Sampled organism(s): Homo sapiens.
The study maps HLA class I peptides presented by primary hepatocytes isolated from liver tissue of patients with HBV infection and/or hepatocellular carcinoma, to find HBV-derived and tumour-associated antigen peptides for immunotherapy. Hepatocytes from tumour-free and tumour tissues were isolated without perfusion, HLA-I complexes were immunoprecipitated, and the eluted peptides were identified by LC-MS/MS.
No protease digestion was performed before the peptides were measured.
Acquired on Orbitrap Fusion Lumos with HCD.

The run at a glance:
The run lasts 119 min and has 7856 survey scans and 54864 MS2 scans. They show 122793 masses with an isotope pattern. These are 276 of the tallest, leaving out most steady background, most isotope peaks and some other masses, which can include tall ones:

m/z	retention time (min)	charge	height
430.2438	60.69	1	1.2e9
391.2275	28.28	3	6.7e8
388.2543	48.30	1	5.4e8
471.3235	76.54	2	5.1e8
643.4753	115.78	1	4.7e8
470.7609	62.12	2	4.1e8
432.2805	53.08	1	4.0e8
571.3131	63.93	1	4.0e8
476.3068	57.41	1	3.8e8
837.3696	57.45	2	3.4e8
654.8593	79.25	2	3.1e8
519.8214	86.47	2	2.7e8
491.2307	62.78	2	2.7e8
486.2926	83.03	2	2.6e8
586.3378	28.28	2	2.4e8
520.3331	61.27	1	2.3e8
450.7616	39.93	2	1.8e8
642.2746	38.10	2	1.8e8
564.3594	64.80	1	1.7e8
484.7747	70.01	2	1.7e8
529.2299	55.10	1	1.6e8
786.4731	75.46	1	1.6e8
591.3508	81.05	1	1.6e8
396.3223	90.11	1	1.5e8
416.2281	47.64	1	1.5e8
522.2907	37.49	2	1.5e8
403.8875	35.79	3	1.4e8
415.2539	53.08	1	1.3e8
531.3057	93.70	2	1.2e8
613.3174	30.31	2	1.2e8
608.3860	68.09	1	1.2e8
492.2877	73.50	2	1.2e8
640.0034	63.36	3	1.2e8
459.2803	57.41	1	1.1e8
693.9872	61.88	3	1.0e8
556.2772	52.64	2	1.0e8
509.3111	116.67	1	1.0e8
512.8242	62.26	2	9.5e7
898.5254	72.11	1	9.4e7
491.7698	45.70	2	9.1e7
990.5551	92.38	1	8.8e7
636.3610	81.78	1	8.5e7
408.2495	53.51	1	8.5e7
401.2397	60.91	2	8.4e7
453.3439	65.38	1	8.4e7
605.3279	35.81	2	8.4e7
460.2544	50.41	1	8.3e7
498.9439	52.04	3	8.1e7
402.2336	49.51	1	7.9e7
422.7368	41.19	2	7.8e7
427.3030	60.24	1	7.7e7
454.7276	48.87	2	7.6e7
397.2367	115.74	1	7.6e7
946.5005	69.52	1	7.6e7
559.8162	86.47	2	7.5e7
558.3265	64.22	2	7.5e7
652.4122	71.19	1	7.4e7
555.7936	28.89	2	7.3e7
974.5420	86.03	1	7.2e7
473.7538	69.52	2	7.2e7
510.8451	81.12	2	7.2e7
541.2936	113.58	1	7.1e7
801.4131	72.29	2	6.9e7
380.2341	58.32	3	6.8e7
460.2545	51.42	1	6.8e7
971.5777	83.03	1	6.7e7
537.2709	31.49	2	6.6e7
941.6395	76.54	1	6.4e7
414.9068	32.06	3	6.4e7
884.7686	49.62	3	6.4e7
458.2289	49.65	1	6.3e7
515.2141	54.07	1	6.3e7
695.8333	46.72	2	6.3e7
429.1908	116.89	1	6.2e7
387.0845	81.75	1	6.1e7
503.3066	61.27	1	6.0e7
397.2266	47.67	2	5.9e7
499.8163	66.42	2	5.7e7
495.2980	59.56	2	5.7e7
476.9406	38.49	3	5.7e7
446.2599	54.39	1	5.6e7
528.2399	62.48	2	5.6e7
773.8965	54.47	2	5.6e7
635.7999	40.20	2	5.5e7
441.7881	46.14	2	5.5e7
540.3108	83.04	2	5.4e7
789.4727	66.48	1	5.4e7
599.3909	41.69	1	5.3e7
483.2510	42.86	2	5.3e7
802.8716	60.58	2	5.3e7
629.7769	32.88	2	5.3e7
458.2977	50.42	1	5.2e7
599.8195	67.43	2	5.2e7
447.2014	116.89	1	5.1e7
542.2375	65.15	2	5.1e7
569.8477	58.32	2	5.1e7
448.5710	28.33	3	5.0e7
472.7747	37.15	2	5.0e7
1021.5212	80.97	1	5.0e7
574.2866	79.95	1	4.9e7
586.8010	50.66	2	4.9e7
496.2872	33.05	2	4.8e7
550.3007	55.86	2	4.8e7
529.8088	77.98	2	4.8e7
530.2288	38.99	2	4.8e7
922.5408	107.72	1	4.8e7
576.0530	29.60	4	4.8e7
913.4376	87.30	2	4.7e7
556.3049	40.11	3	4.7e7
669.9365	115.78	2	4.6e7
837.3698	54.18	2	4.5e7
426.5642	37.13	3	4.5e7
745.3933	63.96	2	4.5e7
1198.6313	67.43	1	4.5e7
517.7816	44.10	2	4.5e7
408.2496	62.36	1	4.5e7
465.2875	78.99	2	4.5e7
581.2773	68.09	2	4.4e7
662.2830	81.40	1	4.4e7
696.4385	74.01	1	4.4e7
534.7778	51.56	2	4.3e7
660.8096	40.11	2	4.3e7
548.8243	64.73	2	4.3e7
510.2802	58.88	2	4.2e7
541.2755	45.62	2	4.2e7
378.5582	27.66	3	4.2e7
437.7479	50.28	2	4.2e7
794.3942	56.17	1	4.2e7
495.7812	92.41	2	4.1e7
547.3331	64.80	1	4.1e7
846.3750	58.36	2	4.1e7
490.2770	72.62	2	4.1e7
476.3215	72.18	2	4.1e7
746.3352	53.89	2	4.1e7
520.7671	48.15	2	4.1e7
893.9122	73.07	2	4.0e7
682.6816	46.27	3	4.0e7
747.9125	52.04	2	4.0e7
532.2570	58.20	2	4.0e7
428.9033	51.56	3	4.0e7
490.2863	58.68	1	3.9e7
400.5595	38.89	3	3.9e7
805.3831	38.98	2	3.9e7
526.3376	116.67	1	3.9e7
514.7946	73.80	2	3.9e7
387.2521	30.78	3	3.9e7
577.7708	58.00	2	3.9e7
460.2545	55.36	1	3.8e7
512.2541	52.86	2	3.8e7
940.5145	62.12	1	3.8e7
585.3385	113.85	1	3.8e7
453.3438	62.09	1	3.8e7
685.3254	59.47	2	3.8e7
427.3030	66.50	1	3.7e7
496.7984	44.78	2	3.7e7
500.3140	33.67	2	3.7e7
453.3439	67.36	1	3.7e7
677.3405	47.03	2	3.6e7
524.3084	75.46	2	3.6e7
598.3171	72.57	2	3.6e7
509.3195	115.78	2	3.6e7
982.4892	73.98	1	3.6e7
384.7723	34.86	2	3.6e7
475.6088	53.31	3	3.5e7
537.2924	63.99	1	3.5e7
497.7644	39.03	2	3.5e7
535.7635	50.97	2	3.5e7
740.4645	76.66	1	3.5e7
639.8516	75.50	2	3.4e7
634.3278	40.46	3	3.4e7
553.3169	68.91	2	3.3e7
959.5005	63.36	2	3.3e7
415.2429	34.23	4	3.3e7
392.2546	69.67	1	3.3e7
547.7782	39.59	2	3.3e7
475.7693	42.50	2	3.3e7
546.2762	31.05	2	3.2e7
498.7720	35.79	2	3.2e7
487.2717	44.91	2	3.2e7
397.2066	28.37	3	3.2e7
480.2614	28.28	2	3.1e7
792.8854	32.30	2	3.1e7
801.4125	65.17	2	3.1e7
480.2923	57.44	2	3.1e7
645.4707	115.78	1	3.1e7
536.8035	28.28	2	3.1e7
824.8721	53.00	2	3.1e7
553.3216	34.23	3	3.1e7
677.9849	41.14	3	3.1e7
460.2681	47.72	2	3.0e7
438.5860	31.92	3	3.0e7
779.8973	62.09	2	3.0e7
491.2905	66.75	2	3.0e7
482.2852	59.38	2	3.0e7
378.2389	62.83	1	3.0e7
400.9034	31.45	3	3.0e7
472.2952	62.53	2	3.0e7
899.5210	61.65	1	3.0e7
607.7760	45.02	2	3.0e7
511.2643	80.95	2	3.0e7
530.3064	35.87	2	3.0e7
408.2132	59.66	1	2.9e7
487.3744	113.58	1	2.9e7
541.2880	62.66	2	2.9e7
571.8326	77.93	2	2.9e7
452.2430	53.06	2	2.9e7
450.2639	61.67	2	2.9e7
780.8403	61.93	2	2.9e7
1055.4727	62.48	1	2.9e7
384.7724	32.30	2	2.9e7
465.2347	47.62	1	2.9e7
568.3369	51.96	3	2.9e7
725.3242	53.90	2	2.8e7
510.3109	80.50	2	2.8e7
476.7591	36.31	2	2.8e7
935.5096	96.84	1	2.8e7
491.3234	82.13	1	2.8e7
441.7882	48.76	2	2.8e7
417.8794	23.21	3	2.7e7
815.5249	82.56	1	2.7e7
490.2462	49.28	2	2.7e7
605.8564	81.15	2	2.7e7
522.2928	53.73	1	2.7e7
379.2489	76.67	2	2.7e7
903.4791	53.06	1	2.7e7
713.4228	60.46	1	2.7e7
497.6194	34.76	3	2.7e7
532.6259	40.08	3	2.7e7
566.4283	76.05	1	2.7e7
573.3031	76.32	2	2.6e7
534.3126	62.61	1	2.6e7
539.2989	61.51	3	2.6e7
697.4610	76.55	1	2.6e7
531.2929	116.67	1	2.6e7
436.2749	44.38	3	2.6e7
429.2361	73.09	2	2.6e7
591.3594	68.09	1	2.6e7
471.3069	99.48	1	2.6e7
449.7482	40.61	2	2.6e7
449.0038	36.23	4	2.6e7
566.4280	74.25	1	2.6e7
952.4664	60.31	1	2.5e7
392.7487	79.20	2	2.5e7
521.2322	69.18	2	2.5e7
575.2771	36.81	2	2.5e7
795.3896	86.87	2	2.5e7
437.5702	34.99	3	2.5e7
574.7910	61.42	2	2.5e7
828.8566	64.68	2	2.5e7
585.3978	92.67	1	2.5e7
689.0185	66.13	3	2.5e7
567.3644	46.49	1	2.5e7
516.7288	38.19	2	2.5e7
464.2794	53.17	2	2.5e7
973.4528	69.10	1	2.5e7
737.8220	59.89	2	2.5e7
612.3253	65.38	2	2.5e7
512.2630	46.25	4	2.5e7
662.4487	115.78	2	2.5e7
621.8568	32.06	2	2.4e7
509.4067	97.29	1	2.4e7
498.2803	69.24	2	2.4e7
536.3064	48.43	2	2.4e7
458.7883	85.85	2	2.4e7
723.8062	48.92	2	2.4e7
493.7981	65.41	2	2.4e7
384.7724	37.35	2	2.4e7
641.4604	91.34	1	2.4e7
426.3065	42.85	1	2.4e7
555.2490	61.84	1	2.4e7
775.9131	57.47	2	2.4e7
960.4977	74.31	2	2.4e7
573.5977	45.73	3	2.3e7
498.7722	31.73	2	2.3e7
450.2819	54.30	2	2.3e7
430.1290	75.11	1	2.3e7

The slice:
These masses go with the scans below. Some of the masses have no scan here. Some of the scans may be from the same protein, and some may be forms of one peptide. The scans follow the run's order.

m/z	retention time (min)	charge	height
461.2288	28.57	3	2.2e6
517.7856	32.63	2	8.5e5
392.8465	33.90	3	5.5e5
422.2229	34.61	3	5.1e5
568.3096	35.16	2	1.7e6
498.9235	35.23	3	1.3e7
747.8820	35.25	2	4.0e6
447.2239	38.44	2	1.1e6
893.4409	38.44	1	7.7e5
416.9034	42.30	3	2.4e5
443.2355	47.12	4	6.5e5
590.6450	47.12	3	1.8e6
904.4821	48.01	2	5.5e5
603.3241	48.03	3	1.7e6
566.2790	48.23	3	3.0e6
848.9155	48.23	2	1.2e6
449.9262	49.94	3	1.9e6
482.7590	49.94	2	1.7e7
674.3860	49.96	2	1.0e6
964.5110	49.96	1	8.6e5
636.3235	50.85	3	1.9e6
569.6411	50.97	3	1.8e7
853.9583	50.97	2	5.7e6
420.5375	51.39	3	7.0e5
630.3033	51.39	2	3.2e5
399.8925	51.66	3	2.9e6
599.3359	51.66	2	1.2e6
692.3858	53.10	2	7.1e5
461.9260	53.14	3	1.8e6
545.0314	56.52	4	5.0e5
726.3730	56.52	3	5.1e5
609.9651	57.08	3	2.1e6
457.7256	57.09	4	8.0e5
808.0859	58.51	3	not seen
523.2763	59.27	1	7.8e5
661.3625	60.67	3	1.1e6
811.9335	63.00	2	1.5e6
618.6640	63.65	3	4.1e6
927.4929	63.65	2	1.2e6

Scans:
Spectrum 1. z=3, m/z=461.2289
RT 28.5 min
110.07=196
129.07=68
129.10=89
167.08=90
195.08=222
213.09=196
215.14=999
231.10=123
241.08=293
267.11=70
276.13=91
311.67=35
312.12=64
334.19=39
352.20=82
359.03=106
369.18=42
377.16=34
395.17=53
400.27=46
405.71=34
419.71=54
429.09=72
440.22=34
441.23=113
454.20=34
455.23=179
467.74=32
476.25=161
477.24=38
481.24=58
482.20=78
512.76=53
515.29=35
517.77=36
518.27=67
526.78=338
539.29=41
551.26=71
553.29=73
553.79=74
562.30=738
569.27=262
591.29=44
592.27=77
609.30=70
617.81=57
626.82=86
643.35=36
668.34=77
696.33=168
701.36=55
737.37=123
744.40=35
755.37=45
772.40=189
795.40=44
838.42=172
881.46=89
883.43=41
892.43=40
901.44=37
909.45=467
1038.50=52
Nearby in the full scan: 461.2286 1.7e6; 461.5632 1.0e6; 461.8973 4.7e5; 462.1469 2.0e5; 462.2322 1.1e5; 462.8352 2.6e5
Likeliest peptide: EEATRVSQEHPV
Estimated confidence: high, 99%
Protein: Carbamoyl-phosphate synthase [ammonia], mitochondrial (CPS1, P31327)
What each peak is: 215.14 y2; 562.30 y10^2; 526.78 y9^2; 241.08 b2-18; 569.27 b5-18; 110.07 imm(H); 696.33 y6; 476.25 y8^2; 231.10 a2; 626.82 y11^2; 352.20 y3; 482.20 int SQEH; 668.34 b6-18; 592.27 y5-17; 553.79 y10-17^2; 553.29 y10-18^2; 609.30 y5; 267.11 int EH; 518.27 y9-17^2; 312.12 b3-18; 481.24 y4; 617.81 y11-18^2; 395.17 int QEH; 755.37 b7-18; 591.29 y5-18; 795.40 y7; 883.43 b8-18; 334.19 y3-18; 901.44 b8; 517.77 y9-18^2; 377.16 int QEH-18; 467.74 y8-17^2

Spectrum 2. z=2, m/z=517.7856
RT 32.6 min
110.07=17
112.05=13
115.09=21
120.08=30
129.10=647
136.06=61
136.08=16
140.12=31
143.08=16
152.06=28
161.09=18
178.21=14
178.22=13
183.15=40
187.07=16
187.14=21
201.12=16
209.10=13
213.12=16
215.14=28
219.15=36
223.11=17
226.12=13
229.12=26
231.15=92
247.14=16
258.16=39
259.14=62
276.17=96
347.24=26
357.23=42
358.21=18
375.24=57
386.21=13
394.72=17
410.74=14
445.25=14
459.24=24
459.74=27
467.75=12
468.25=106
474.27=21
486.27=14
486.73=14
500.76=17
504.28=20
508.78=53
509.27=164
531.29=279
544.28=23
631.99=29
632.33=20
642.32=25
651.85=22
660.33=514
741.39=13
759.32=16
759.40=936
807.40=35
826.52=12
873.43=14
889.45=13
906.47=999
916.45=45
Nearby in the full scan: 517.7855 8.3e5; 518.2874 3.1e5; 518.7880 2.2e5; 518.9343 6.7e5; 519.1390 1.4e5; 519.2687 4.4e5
Likeliest peptide: KFVEGAREV
Estimated confidence: high, 99%
Protein: Carbamoyl-phosphate synthase [ammonia], mitochondrial (CPS1, P31327)
What each peak is: 906.47 y8; 759.40 y7; 660.33 y6; 531.29 y5; 509.27 parent-17^2; 276.17 b2; 259.14 b2-17; 375.24 b3; 508.78 parent-18^2; 357.23 b3-18; 258.16 b2-18; 219.15 int FV-28; 120.08 imm(F); 347.24 a3; 229.12 y2-18; 642.32 y6-18; 459.24 b8^2; 474.27 y4; 504.28 b4; 358.21 b3-17; 394.72 b7^2; 247.14 int FV; 187.07 int EG; 486.27 b4-18; 386.21 y3-17; 741.39 y7-18

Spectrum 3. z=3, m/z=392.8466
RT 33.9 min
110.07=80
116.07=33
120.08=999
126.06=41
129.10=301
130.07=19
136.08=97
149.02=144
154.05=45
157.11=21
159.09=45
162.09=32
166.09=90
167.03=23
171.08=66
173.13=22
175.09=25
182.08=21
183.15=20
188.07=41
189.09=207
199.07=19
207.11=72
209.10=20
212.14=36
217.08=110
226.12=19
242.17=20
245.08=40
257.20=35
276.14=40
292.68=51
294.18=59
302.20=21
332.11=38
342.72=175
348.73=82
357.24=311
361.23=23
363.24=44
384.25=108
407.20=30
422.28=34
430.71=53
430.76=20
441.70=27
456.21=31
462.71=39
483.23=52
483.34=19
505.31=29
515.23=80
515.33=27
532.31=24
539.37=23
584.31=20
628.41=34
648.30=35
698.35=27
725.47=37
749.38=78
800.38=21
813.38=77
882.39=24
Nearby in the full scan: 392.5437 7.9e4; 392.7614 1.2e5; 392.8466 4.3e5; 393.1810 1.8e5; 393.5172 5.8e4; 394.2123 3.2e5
Likeliest peptide: FSEDEM(+15.99)KKF
Estimated confidence: high, 99%
Protein: Carbamoyl-phosphate synthase [ammonia], mitochondrial (CPS1, P31327)
What each peak is: 120.08 imm(F); 166.09 y1; 515.23 y8^2; 749.38 y6-64; 813.38 y6; 207.11 a2; 294.18 y2; 483.23 y8-64^2; 462.71 y7-18^2; 332.11 int SED; 422.28 y3; 407.20 y6^2; 505.31 y4-64; 698.35 y5

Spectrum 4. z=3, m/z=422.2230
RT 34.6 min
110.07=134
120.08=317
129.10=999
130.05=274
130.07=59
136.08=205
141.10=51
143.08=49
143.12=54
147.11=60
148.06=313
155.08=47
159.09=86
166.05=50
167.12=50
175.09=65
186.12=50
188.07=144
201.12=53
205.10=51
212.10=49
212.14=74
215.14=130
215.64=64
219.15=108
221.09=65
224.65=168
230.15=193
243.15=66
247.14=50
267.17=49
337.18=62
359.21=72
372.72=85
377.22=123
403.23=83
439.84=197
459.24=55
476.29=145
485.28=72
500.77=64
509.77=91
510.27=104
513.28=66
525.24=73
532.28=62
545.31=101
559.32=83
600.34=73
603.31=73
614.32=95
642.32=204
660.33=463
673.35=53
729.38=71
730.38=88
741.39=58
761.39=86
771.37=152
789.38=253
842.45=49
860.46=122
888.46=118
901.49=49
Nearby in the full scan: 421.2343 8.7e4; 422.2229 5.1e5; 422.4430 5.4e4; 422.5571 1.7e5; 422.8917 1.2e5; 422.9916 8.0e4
Likeliest peptide: TKFVEGAREVE
Estimated confidence: high, 99%
Protein: Carbamoyl-phosphate synthase [ammonia], mitochondrial (CPS1, P31327)
What each peak is: 660.33 y6; 120.08 imm(F); 148.06 y1; 130.05 y1-18; 642.32 y6-18; 230.15 b2; 771.37 y7-18; 476.29 b4; 377.22 b3; 510.27 b9^2+i; 509.77 b9^2; 212.14 b2-18; 603.31 y5; 359.21 b3-18; 500.77 b9-18^2; 532.28 y4

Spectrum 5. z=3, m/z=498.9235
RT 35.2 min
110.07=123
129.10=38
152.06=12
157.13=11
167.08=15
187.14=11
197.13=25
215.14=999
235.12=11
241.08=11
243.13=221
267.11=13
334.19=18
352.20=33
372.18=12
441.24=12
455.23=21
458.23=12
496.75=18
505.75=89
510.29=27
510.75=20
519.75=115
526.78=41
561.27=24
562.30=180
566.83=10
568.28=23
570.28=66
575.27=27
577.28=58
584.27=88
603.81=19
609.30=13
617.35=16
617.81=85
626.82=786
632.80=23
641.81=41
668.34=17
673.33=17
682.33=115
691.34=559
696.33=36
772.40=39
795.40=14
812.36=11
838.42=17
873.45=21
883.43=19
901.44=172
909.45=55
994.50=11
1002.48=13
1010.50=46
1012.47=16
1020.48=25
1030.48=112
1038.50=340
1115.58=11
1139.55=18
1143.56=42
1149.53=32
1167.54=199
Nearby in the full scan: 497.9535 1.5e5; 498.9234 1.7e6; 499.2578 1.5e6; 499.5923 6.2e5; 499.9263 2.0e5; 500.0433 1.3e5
Compared with scan 1, this peptide measures about 113.08 Da heavier. Recurring here: scan 1's y2, y3, y5, y6, y7, y9^2, y10^2 and y11^2.
Likeliest peptide: LEEATRVSQEHPV
Estimated confidence: high, 99%
Protein: Carbamoyl-phosphate synthase [ammonia], mitochondrial (CPS1, P31327)
What each peak is: 215.14 y2; 626.82 y11^2; 691.34 y12^2; 243.13 b2; 562.30 y10^2; 110.07 imm(H); 682.33 y12-18^2; 617.81 y11-18^2; 1143.56 b10; 526.78 y9^2; 696.33 y6; 352.20 y3; 197.13 y2-18; 334.19 y3-18; 795.40 y7; 609.30 y5; 267.11 int EH; 372.18 b3; 458.23 int EATR; 235.12 int HP; 1115.58 a10

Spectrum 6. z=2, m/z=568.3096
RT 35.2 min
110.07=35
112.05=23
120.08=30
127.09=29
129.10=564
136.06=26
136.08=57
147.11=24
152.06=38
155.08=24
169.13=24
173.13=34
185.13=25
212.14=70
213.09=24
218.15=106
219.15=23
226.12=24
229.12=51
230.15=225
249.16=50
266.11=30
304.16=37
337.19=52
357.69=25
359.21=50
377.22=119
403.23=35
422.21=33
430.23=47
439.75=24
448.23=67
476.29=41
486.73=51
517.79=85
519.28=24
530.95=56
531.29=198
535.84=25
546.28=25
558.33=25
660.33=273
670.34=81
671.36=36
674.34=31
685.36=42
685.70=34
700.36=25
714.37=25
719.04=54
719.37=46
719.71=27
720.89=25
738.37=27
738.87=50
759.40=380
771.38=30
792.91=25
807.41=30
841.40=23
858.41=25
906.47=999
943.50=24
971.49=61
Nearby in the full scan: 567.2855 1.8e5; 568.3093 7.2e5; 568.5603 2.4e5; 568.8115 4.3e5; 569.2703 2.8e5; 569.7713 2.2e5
Compared with scan 2, this peptide measures about 101.05 Da heavier. Shared peaks include that scan's y5, y6, y7 and y8. Moved by the same mass: that scan's b2 to 377.22 (b3 here), b3 to 476.29 (b4 here).
Likeliest peptide: TKFVEGAREV
Estimated confidence: high, 99%
Protein: Carbamoyl-phosphate synthase [ammonia], mitochondrial (CPS1, P31327)
What each peak is: 906.47 y8; 759.40 y7; 660.33 y6; 230.15 b2; 531.29 y5; 377.22 b3; 517.79 y9^2; 212.14 b2-18; 229.12 y2-18; 359.21 b3-18; 476.29 b4; 403.23 y3; 120.08 imm(F)

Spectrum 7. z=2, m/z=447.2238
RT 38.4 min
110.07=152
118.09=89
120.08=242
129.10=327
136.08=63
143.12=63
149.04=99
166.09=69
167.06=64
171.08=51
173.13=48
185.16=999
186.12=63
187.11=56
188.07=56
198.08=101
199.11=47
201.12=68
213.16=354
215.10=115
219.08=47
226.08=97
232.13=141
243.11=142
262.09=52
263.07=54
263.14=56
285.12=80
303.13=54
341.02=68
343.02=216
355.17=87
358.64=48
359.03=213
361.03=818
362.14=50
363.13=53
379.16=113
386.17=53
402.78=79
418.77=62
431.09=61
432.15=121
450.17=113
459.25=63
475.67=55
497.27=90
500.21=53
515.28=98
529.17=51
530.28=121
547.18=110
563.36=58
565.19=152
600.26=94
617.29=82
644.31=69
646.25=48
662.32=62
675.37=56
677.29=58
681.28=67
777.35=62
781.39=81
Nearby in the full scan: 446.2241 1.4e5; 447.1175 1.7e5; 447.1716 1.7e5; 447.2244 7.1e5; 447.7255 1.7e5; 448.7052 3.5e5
Likeliest peptide: VLSGSAM(+15.99)NV
Estimated confidence: high, 99%
Protein: Carbamoyl-phosphate synthase [ammonia], mitochondrial (CPS1, P31327)
What each peak is: 185.16 a2; 213.16 b2; 232.13 y2; 215.10 y2-17; 379.16 y3; 515.28 b6; 497.27 b6-18; 118.09 y1; 617.29 y7-64; 644.31 b7-18; 681.28 y7; 777.35 y8-17; 662.32 b7; 303.13 int SGSA; 363.13 int GSAM(+15.99); 362.14 y3-17

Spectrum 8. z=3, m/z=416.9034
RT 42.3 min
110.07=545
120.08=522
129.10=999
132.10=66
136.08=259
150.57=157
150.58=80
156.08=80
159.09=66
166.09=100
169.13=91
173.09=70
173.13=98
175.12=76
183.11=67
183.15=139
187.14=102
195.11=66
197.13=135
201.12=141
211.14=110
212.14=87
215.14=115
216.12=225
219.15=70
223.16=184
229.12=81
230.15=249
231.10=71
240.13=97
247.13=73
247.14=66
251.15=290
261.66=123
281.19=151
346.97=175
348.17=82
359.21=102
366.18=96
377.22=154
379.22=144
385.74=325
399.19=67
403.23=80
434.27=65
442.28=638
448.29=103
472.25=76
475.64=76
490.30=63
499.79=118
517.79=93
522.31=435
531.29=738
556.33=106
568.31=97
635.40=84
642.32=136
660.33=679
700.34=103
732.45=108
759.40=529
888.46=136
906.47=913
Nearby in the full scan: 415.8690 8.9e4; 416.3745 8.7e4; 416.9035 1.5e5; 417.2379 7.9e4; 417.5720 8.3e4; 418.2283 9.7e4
Compared with scan 6, this peptide measures about 113.08 Da heavier. Recurring here: scan 6's y3, y5, y6, y7, y8 and y9^2. Shifted by that mass: scan 6's b3 to 490.30 (b4 here).
Likeliest peptide: LTKFVEGAREV
Estimated confidence: high, 99%
Protein: Carbamoyl-phosphate synthase [ammonia], mitochondrial (CPS1, P31327)
What each peak is: 906.47 y8; 531.29 y5; 660.33 y6; 759.40 y7; 120.08 imm(F); 377.22 int TKF; 379.22 b7-18^2; 888.46 y8-18; 642.32 y6-18; 197.13 b2-18; 215.14 b2; 187.14 a2; 359.21 int TKF-18; 568.31 y10^2; 517.79 y9^2; 229.12 y2-18; 403.23 y3; 247.13 y2; 490.30 b4

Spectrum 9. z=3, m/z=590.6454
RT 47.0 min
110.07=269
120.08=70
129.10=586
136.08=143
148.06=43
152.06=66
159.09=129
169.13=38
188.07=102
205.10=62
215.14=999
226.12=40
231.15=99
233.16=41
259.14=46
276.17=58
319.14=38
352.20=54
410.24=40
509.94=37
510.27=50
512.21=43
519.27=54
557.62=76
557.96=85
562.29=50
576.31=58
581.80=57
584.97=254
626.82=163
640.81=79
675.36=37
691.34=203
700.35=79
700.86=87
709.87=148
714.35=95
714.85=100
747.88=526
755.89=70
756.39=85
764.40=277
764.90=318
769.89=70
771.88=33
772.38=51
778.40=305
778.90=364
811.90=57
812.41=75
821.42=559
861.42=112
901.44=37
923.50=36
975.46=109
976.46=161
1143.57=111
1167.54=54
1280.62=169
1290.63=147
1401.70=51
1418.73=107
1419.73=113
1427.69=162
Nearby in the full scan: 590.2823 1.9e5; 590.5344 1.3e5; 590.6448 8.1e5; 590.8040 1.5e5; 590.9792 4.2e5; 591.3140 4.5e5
Relative to scan 5, the neutral mass is about 275.17 Da heavier. Recurring here: scan 5's y2, y3, y10^2, y11^2 and y12^2. Moved by the same mass: that scan's b10 to 1418.73 (b12 here).
Likeliest peptide: KFLEEATRVSQEHPV
Estimated confidence: high, 99%
Protein: Carbamoyl-phosphate synthase [ammonia], mitochondrial (CPS1, P31327)
What each peak is: 215.14 y2; 821.42 y14^2; 747.88 y13^2; 778.90 b13^2+i; 778.40 b13^2; 110.07 imm(H); 584.97 parent-17^3; 691.34 y12^2; 626.82 y11^2; 709.87 b12^2; 1419.73 b12+i; 1418.73 b12; 700.86 b12-18^2; 812.41 y14-18^2; 769.89 b13-17^2; 120.08 imm(F); 276.17 b2; 352.20 y3; 1401.70 b12-17; 562.29 y10^2; 259.14 b2-17

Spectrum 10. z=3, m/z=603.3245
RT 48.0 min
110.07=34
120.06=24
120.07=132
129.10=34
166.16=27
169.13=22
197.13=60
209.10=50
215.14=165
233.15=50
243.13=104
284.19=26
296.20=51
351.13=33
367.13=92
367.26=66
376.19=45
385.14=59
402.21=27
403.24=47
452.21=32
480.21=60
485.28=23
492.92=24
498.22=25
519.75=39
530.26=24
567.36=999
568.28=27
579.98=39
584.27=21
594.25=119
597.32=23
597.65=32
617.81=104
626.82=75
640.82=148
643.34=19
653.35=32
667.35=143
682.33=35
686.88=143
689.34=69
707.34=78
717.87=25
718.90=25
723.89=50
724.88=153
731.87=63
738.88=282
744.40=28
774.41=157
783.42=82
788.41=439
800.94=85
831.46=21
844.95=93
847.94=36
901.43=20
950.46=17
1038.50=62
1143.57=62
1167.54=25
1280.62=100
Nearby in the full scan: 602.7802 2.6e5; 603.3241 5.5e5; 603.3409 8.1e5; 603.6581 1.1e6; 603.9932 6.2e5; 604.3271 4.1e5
Compared with scan 5, this peptide measures about 313.20 Da heavier. The peaks in common include that scan's b2 and b10. Moved by the same mass, divided by the ion's charge: that scan's y10^2 to 718.90 (y13^2 here), y11^2 to 783.42 (y14^2 here), y12^2 to 847.94 (y15^2 here).
Likeliest peptide: LEEATRVSQEHPVVLT
Estimated confidence: high, 99%
Protein: Carbamoyl-phosphate synthase [ammonia], mitochondrial (CPS1, P31327)
What each peak is: 788.41 b14^2; 738.88 b13^2; 215.14 a2; 774.41 y14-18^2; 640.82 b11^2; 120.07 y1; 243.13 b2; 1280.62 b11; 844.95 b15^2; 783.42 y14^2; 689.34 b12^2; 1143.57 b10; 296.20 int PVV; 233.15 y2; 847.94 y15^2; 110.07 imm(H); 597.65 parent-17^3; 718.90 y13^2; 597.32 parent-18^3

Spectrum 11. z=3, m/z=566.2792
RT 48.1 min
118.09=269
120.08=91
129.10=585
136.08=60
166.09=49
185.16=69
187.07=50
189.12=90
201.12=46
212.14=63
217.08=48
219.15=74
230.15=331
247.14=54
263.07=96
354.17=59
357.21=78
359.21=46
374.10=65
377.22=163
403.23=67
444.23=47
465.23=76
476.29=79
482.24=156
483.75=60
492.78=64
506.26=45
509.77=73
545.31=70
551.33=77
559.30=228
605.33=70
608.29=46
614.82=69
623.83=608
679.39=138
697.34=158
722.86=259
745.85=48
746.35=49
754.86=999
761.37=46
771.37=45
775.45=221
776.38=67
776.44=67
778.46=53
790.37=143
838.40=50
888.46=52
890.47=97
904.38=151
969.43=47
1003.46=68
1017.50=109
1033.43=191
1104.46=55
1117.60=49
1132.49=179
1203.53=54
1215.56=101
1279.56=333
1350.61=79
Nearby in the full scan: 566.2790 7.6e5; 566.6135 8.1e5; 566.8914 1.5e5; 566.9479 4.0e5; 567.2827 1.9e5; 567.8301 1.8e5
Against scan 4, this peptide measures about 432.17 Da heavier. Shared peaks include scan 4's b2, b3, b4 and b9^2.
Likeliest peptide: TKFVEGAREVEM(+15.99)DAV
Estimated confidence: high, 99%
Protein: Carbamoyl-phosphate synthase [ammonia], mitochondrial (CPS1, P31327)
What each peak is: 754.86 b13^2; 623.83 b11^2; 230.15 b2; 118.09 y1; 559.30 b10^2; 377.22 b3; 697.34 b12^2; 790.37 b14^2; 263.07 int M(+15.99)D; 120.08 imm(F); 189.12 y2; 476.29 b4; 219.15 int FV-28; 509.77 b9^2; 605.33 b5; 614.82 b11-18^2; 212.14 b2-18; 247.14 int FV; 1203.53 y11-18; 187.07 int EG; 1117.60 b10; 746.35 b13-18^2+i; 745.85 b13-18^2; 359.21 b3-18

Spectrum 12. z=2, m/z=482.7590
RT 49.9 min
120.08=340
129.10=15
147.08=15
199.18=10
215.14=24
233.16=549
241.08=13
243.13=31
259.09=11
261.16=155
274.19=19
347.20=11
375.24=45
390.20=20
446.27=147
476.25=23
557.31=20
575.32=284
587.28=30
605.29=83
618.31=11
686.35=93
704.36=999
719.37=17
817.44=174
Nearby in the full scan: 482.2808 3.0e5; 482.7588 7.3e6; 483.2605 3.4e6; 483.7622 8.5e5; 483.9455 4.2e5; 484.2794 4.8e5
Likeliest peptide: FLEEATRV
Estimated confidence: high, 99%
Protein: Carbamoyl-phosphate synthase [ammonia], mitochondrial (CPS1, P31327)
What each peak is: 704.36 y6; 233.16 a2; 120.08 imm(F); 575.32 y5; 817.44 y7; 261.16 b2; 446.27 y4; 686.35 y6-18; 375.24 y3; 243.13 int LE; 215.14 int LE-28; 390.20 b3; 557.31 y5-18; 274.19 y2; 241.08 int EE-18; 259.09 int EE

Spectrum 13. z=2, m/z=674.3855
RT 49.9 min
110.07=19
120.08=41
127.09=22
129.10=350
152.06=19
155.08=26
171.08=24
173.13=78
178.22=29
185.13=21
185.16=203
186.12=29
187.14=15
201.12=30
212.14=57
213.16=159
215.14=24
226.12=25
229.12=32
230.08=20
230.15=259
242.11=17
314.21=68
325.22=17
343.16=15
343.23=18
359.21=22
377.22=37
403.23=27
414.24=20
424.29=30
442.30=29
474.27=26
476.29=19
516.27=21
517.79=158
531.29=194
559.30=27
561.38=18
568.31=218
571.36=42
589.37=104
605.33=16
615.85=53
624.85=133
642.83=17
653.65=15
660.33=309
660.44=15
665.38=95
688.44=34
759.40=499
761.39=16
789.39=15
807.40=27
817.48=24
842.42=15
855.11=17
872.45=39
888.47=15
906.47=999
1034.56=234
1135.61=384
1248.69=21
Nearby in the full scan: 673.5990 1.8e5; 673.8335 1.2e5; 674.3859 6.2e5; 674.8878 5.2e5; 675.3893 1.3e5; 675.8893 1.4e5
Against scan 8, this peptide measures about 99.07 Da heavier. Recurring here: scan 8's y3, y5, y6, y7, y8, y9^2 and y10^2. Moved by the same mass: that scan's b2 to 314.21 (b3 here), b4 to 589.37 (b5 here).
Likeliest peptide: VLTKFVEGAREV
Estimated confidence: high, 99%
Protein: Carbamoyl-phosphate synthase [ammonia], mitochondrial (CPS1, P31327)
What each peak is: 906.47 y8; 759.40 y7; 1135.61 y10; 660.33 y6; 230.15 int TK; 1034.56 y9; 568.31 y10^2; 185.16 a2; 531.29 y5; 213.16 b2; 517.79 y9^2; 624.85 y11^2; 589.37 b5; 665.38 parent-18^2; 314.21 b3; 212.14 int TK-18; 615.85 b11^2; 571.36 b5-18; 120.08 imm(F); 377.22 int TKF; 688.44 b6; 229.12 y2-18; 424.29 b4-18; 442.30 b4; 403.23 y3; 559.30 y10-18^2; 474.27 y4; 817.48 b7; 215.14 int LT; 359.21 int TKF-18; 1248.69 y11; 476.29 int TKFV; 343.23 int LTK; 561.38 a5; 325.22 int LTK-18; 187.14 int LT-28; 660.44 a6

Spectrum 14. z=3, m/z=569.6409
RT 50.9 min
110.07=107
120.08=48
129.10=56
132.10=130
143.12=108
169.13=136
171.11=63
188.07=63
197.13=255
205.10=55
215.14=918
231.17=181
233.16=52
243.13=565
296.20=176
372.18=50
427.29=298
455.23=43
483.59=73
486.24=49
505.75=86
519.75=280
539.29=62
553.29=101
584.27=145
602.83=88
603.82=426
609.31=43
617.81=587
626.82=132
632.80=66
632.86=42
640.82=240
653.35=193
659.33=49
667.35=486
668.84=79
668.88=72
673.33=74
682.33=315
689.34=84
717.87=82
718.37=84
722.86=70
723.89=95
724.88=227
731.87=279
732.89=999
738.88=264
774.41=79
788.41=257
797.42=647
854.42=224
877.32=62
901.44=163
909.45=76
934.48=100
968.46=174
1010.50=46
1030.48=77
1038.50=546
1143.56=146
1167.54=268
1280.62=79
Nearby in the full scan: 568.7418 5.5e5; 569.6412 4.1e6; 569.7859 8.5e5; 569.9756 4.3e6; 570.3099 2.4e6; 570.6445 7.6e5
Against scan 10, the neutral mass is about 101.05 Da lighter. The peaks in common include that scan's b2, b10, b11, b11^2, b12^2, b13^2 and b14^2. Shifted by that mass, divided by the ion's charge: scan 10's y2 to 132.10 (y1 here), y14^2 to 732.89 (y13^2 here), y15^2 to 797.42 (y14^2 here).
Likeliest peptide: LEEATRVSQEHPVVL
Estimated confidence: high, 99%
Protein: Carbamoyl-phosphate synthase [ammonia], mitochondrial (CPS1, P31327)
What each peak is: 732.89 y13^2; 215.14 a2; 797.42 y14^2; 243.13 b2; 427.29 y4; 738.88 b13^2; 788.41 b14^2; 197.13 int PV; 640.82 b11^2; 231.17 y2; 296.20 int PVV; 1143.56 b10; 169.13 int PV-28; 132.10 y1; 110.07 imm(H); 723.89 y13-18^2; 689.34 b12^2; 1280.62 b11; 372.18 b3; 632.86 y11^2
Probably co-isolated: AVNPRDPPSW/2 at m/z 569.79, with 171.11 b2; 205.10 y1; 486.24 y4; 854.42 y7; 934.48 b9; 968.46 y8

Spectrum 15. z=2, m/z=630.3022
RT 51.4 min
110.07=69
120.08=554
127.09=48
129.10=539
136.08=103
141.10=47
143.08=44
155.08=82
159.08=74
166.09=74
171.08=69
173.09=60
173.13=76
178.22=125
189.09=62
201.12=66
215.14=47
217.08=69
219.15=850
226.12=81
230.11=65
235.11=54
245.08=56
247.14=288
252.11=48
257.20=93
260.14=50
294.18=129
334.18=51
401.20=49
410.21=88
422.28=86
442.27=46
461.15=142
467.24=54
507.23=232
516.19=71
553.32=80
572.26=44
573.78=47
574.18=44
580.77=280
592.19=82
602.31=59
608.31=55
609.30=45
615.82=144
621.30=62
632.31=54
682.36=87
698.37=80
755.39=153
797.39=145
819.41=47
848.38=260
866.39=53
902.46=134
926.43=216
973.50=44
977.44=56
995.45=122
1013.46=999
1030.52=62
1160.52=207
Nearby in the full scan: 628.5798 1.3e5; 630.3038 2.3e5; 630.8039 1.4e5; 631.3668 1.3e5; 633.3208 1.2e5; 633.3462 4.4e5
Against scan 3, the neutral mass is about 83.07 Da heavier. Shared peaks include that scan's y1, y2 and y3.
Likeliest peptide: VFSEDEMKKF
Estimated confidence: high, 99%
Protein: Carbamoyl-phosphate synthase [ammonia], mitochondrial (CPS1, P31327)
What each peak is: 1013.46 y8; 219.15 a2; 120.08 imm(F); 247.14 b2; 580.77 y9^2; 507.23 y8^2; 926.43 y7; 1160.52 y9; 797.39 y6; 461.15 int SEDE; 294.18 y2; 995.45 y8-18; 257.20 int KK; 682.36 y5; 422.28 y3; 553.32 y4; 166.09 y1; 217.08 int SE; 621.30 parent-18^2; 189.09 int SE-28; 245.08 int ED; 235.11 int FS; 334.18 b3; 260.14 int MK; 572.26 y9-17^2

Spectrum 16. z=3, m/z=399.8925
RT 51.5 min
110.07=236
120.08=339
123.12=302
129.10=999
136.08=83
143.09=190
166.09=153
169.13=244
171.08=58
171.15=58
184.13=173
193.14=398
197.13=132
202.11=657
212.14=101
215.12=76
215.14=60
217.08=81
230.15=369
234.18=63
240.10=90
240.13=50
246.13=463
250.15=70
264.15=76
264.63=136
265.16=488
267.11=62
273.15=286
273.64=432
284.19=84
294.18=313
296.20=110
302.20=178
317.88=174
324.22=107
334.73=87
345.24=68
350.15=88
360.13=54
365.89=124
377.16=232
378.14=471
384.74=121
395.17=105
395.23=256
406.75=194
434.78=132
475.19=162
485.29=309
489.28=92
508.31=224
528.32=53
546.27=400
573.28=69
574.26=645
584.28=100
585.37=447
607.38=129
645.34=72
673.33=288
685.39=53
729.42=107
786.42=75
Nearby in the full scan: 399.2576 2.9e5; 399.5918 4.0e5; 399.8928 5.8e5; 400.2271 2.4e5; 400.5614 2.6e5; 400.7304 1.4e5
Likeliest peptide: QEHPVVLTKF
Estimated confidence: high, 99%
Protein: Carbamoyl-phosphate synthase [ammonia], mitochondrial (CPS1, P31327)
What each peak is: 574.26 b5-17; 378.14 b3-17; 120.08 imm(F); 294.18 y2; 673.33 b6-17; 395.23 y3; 110.07 imm(H); 377.16 b3-18; 508.31 y4; 475.19 b4-17; 166.09 y1; 607.38 y5; 296.20 int PVV; 395.17 b3; 240.10 b2-18; 786.42 b7-17; 573.28 b5-18

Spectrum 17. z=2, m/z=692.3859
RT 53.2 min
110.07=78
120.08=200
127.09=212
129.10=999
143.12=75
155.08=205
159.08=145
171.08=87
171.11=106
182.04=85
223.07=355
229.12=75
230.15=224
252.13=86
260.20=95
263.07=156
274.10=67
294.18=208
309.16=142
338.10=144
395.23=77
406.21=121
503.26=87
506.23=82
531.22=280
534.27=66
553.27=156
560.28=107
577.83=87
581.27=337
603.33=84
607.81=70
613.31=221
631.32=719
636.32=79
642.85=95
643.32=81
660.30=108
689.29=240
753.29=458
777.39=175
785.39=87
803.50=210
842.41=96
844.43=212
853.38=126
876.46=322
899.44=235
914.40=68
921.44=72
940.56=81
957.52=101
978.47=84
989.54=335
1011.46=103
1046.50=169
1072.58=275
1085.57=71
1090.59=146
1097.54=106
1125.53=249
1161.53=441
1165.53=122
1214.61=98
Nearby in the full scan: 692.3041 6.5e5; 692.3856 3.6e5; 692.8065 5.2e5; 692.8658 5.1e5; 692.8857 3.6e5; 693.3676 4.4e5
Relative to scan 16, the neutral mass is about 186.10 Da heavier. Shared peaks include that scan's y2 and y3. Moved by the same mass: that scan's b3 to 581.27 (b5 here).
Likeliest peptide: VSQEHPVVLTKF
Estimated confidence: high, 99%
Protein: Carbamoyl-phosphate synthase [ammonia], mitochondrial (CPS1, P31327)
What each peak is: 581.27 b5; 989.54 b9; 876.46 b8; 1072.58 b10-18; 803.50 y7; 294.18 y2; 120.08 imm(F); 777.39 b7; 553.27 a5; 1090.59 b10; 642.85 y11^2; 940.56 y8; 110.07 imm(H); 395.23 y3

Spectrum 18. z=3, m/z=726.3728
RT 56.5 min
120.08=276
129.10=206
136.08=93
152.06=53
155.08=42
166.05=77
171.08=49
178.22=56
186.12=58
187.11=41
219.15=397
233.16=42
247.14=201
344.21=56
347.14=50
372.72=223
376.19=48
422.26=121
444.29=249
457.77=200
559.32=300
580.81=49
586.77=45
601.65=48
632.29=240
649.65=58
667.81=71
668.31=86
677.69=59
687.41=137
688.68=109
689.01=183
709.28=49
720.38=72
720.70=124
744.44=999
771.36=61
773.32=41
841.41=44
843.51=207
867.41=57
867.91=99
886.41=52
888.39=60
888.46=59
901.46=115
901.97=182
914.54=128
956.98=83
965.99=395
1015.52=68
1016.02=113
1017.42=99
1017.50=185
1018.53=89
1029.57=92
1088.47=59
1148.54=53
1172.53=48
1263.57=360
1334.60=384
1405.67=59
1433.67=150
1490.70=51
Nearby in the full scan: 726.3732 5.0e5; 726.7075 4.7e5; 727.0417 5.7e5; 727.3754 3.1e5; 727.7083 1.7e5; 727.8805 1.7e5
Likeliest peptide: FVEGAREVEMDAVGKDGRVI
Estimated confidence: high, 99%
Protein: Carbamoyl-phosphate synthase [ammonia], mitochondrial (CPS1, P31327)
What each peak is: 744.44 y7; 219.15 a2; 965.99 y18^2; 1334.60 b12; 1263.57 b11; 559.32 y5; 120.08 imm(F); 444.29 y4; 632.29 b11^2; 372.72 y7^2; 843.51 y8; 247.14 b2; 457.77 y9^2; 1017.50 b9; 901.97 y17^2+i; 1433.67 b13; 687.41 y6; 914.54 y9; 720.70 parent-17^3; 422.26 y8^2; 901.46 y17^2; 1016.02 y19^2+i; 867.91 b16^2+i; 1029.57 y10; 668.31 b12^2+i; 956.98 y18-18^2; 720.38 parent-18^3; 667.81 b12^2; 1015.52 y19^2; 888.46 b8; 1405.67 a13; 186.12 int GK; 867.41 b16^2; 344.21 y6^2; 1148.54 b10; 1490.70 b14; 580.81 y11^2; 376.19 b3

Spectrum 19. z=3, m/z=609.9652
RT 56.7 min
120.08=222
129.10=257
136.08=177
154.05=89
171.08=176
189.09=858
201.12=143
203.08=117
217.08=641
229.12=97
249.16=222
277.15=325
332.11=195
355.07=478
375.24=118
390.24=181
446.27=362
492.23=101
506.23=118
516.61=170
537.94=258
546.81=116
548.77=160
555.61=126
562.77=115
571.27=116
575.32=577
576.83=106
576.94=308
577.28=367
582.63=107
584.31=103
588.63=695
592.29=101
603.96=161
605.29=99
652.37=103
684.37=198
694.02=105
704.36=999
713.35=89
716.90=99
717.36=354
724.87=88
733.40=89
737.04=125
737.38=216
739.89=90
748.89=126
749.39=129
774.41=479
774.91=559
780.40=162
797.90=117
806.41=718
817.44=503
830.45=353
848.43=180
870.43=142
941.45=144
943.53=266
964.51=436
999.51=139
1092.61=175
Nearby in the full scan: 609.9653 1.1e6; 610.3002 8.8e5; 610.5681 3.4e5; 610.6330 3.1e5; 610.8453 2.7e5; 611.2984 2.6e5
Relative to scan 12, this peptide measures about 863.37 Da heavier. Recurring here: that scan's y3, y4, y5, y6 and y7.
Likeliest peptide: SEDEM(+15.99)KKFLEEATRV
Estimated confidence: high, 99%
Protein: Carbamoyl-phosphate synthase [ammonia], mitochondrial (CPS1, P31327)
What each peak is: 704.36 y6; 189.09 a2; 806.41 y13^2; 588.63 parent-64^3; 217.08 b2; 575.32 y5; 774.91 y13-64^2+i; 817.44 y7; 774.41 y13-64^2; 964.51 y8; 446.27 y4; 537.94 y13^3; 120.08 imm(F); 684.37 y11^2; 332.11 b3; 1092.61 y9; 603.96 parent-18^3; 749.39 y12^2+i; 748.89 y12^2; 375.24 y3; 506.23 b8^2; 546.81 y9^2; 562.77 b9^2; 652.37 y11-64^2; 716.90 y12-64^2; 739.89 y12-18^2

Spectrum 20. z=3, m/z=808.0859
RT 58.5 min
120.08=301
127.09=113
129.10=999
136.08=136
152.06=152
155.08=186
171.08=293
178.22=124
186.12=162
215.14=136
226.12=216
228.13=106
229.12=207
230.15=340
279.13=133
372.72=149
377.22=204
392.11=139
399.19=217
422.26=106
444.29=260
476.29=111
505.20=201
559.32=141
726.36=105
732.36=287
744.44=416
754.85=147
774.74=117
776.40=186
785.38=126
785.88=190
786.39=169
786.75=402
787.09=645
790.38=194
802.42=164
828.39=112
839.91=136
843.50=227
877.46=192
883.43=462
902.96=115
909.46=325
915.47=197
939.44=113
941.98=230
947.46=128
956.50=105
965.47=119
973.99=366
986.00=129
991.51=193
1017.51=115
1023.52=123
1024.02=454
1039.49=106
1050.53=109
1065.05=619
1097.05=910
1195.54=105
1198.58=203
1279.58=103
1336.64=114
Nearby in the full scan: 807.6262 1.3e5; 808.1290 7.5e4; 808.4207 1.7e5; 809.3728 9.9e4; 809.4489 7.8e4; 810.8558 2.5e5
Relative to scan 11, the neutral mass is about 725.42 Da heavier. Shared peaks include scan 11's b2, b3, b4, b13^2 and b14^2. Shifted by that mass: scan 11's y1 to 843.50 (y8 here).
Likeliest peptide: TKFVEGAREVEM(+15.99)DAVGKDGRVI
Estimated confidence: fairly high, 90%
Protein: Carbamoyl-phosphate synthase [ammonia], mitochondrial (CPS1, P31327)
What each peak is: 1097.05 y20^2; 787.09 parent-64^3+i; 1065.05 y20-64^2; 744.44 y7; 786.75 parent-64^3; 973.99 y18^2; 230.15 b2; 909.46 y17^2; 120.08 imm(F); 444.29 y4; 941.98 y18-64^2; 843.50 y8; 377.22 b3; 505.20 int EVEM(+15.99); 790.38 b14^2; 991.51 y19-64^2; 802.42 parent-17^3; 372.72 y7^2; 754.85 b13^2; 559.32 y5; 392.11 int EM(+15.99)D; 839.91 b15^2; 1023.52 y19^2; 965.47 y18-17^2; 476.29 b4; 422.26 y8^2; 228.13 int AVG

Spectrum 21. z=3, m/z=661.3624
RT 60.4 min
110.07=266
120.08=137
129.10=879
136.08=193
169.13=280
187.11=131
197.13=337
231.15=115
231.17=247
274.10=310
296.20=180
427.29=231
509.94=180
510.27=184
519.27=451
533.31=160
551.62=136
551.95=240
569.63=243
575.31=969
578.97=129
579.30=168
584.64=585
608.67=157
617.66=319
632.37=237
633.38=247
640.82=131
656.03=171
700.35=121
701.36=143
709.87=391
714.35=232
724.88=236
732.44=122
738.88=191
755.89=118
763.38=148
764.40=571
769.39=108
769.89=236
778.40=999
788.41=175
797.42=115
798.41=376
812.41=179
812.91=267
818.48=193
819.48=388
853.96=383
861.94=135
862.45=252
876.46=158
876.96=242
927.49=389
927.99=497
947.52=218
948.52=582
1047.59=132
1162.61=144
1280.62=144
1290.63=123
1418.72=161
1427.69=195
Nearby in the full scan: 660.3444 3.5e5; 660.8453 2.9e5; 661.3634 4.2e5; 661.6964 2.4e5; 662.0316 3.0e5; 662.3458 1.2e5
Compared with scan 9, the neutral mass is about 212.15 Da heavier. Shared peaks include scan 9's b12, b12^2 and b13^2. Shifted by that mass, divided by the ion's charge: that scan's y2 to 427.29 (y4 here), y12^2 to 797.42 (y14^2 here), y13^2 to 853.96 (y15^2 here), y14^2 to 927.49 (y16^2 here).
Likeliest peptide: KFLEEATRVSQEHPVVL
Estimated confidence: fairly high, 90%
Protein: Carbamoyl-phosphate synthase [ammonia], mitochondrial (CPS1, P31327)
What each peak is: 778.40 b13^2; 927.99 y16^2+i; 709.87 b12^2; 927.49 y16^2; 853.96 y15^2; 110.07 imm(H); 231.17 y2; 876.96 b15^2+i; 769.89 b13-17^2; 427.29 y4; 296.20 int PVV; 788.41 y14-18^2; 1418.72 b12; 876.46 b15^2; 120.08 imm(F); 797.42 y14^2; 769.39 b13-18^2

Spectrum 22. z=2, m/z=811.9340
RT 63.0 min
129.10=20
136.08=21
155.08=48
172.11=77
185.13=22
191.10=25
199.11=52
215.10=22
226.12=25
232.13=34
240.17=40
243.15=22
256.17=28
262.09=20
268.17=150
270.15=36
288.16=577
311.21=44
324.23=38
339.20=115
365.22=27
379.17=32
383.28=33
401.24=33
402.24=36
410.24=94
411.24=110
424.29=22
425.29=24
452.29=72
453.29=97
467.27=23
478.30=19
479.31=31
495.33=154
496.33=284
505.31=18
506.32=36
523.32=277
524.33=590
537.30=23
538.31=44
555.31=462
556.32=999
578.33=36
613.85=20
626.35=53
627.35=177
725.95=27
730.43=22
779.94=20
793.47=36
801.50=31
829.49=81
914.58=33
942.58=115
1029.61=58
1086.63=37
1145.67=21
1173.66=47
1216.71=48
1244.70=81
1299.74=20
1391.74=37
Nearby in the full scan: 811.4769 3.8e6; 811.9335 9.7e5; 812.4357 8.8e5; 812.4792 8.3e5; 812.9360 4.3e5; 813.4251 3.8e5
Compared with scan 7, the neutral mass is about 729.42 Da heavier. Recurring here: that scan's y2 and y3. Moved by the same mass: scan 7's b2 to 942.58 (b8 here), b6 to 1244.70 (b12 here), b7 to 1391.74 (b13 here).
Likeliest peptide: LLRPSYVLSGSAM(+15.99)NV
Estimated confidence: fairly high, 90%
Protein: Carbamoyl-phosphate synthase [ammonia], mitochondrial (CPS1, P31327)
What each peak is: 942.58 b8; 829.49 b7; 1244.70 b12; 1029.61 b9; 1216.71 a12; 1173.66 b11; 1391.74 b13; 1086.63 b10; 578.33 b11-18^2; 232.13 y2; 383.28 b3; 914.58 a8; 379.17 y3; 801.50 a7; 730.43 b6; 215.10 y2-17; 1145.67 a11; 136.08 imm(Y); 779.94 parent-64^2; 613.85 b12-18^2

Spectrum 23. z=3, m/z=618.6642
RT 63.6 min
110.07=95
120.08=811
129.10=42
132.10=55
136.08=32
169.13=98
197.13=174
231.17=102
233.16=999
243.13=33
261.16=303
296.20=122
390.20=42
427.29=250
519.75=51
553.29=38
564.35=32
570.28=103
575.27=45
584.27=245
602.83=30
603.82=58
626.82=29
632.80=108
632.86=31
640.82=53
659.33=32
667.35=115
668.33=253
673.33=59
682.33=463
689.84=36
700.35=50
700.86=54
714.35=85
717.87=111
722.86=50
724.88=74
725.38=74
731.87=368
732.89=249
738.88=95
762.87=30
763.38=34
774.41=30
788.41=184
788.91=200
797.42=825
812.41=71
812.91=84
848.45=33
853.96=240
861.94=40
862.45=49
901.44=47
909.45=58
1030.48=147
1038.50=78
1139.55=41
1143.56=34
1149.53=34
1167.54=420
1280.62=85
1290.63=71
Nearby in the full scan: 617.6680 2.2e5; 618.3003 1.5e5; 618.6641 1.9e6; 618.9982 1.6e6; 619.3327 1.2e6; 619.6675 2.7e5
Against scan 21, the neutral mass is about 128.09 Da lighter. Shared peaks include scan 21's y2, y4, y14^2 and y15^2. Moved by the same mass, divided by the ion's charge: that scan's b12 to 1290.63 (b11 here), b13^2 to 714.35 (b12^2 here), b15^2 to 812.41 (b14^2 here).
Likeliest peptide: FLEEATRVSQEHPVVL
Estimated confidence: high, 99%
Protein: Carbamoyl-phosphate synthase [ammonia], mitochondrial (CPS1, P31327)
What each peak is: 233.16 a2; 797.42 y14^2; 120.08 imm(F); 261.16 b2; 427.29 y4; 732.89 y13^2; 853.96 y15^2; 788.91 y14-18^2+i; 788.41 y14-18^2; 197.13 int PV; 296.20 int PVV; 231.17 y2; 169.13 int PV-28; 110.07 imm(H); 714.35 b12^2; 812.91 b14^2+i; 812.41 b14^2; 1290.63 b11; 132.10 y1; 862.45 b15^2+i; 390.20 b3; 861.94 b15^2; 763.38 b13^2+i; 243.13 int LE; 564.35 y5; 632.86 y11^2; 762.87 b13^2

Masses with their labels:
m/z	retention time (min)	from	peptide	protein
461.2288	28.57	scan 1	EEATRVSQEHPV	CPS1
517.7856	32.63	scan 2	KFVEGAREV	CPS1
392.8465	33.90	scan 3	FSEDEM(+15.99)KKF	CPS1
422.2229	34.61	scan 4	TKFVEGAREVE	CPS1
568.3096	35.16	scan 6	TKFVEGAREV	CPS1
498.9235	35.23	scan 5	LEEATRVSQEHPV	CPS1
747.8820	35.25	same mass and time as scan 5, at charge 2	LEEATRVSQEHPV	CPS1
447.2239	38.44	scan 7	VLSGSAM(+15.99)NV	CPS1
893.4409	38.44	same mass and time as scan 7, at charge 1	VLSGSAM(+15.99)NV	CPS1
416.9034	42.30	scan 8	LTKFVEGAREV	CPS1
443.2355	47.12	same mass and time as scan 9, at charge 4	KFLEEATRVSQEHPV	CPS1
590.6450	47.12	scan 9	KFLEEATRVSQEHPV	CPS1
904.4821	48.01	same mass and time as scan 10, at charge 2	LEEATRVSQEHPVVLT	CPS1
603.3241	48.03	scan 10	LEEATRVSQEHPVVLT	CPS1
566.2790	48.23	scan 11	TKFVEGAREVEM(+15.99)DAV	CPS1
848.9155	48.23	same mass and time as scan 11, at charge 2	TKFVEGAREVEM(+15.99)DAV	CPS1
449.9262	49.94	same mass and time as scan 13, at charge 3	VLTKFVEGAREV	CPS1
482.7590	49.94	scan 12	FLEEATRV	CPS1
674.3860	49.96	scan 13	VLTKFVEGAREV	CPS1
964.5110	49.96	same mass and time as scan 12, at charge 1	FLEEATRV	CPS1
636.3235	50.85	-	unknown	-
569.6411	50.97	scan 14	LEEATRVSQEHPVVL	CPS1
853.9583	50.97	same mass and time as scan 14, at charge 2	LEEATRVSQEHPVVL	CPS1
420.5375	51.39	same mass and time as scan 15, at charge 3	VFSEDEMKKF	CPS1
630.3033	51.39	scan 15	VFSEDEMKKF	CPS1
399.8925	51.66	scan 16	QEHPVVLTKF	CPS1
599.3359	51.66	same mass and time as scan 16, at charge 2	QEHPVVLTKF	CPS1
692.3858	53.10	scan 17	VSQEHPVVLTKF	CPS1
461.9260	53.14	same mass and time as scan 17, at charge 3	VSQEHPVVLTKF	CPS1
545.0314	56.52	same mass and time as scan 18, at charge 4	FVEGAREVEMDAVGKDGRVI	CPS1
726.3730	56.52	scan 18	FVEGAREVEMDAVGKDGRVI	CPS1
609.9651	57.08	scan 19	SEDEM(+15.99)KKFLEEATRV	CPS1
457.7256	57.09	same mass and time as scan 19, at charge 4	SEDEM(+15.99)KKFLEEATRV	CPS1
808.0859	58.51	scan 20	TKFVEGAREVEM(+15.99)DAVGKDGRVI	CPS1
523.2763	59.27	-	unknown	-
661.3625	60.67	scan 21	KFLEEATRVSQEHPVVL	CPS1
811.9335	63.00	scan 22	LLRPSYVLSGSAM(+15.99)NV	CPS1
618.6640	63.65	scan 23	FLEEATRVSQEHPVVL	CPS1
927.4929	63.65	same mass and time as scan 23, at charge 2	FLEEATRVSQEHPVVL	CPS1

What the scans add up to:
- Scans 1, 2, 3, 4, 5, 6, 7, 8, 9, 10, 11, 12, 13, 14, 15, 16, 17, 18, 19, 20, 21, 22 and 23: 23 peptides of Carbamoyl-phosphate synthase [ammonia], mitochondrial (CPS1, P31327). These scans cover residues 1127-1188 of its 1500 residues.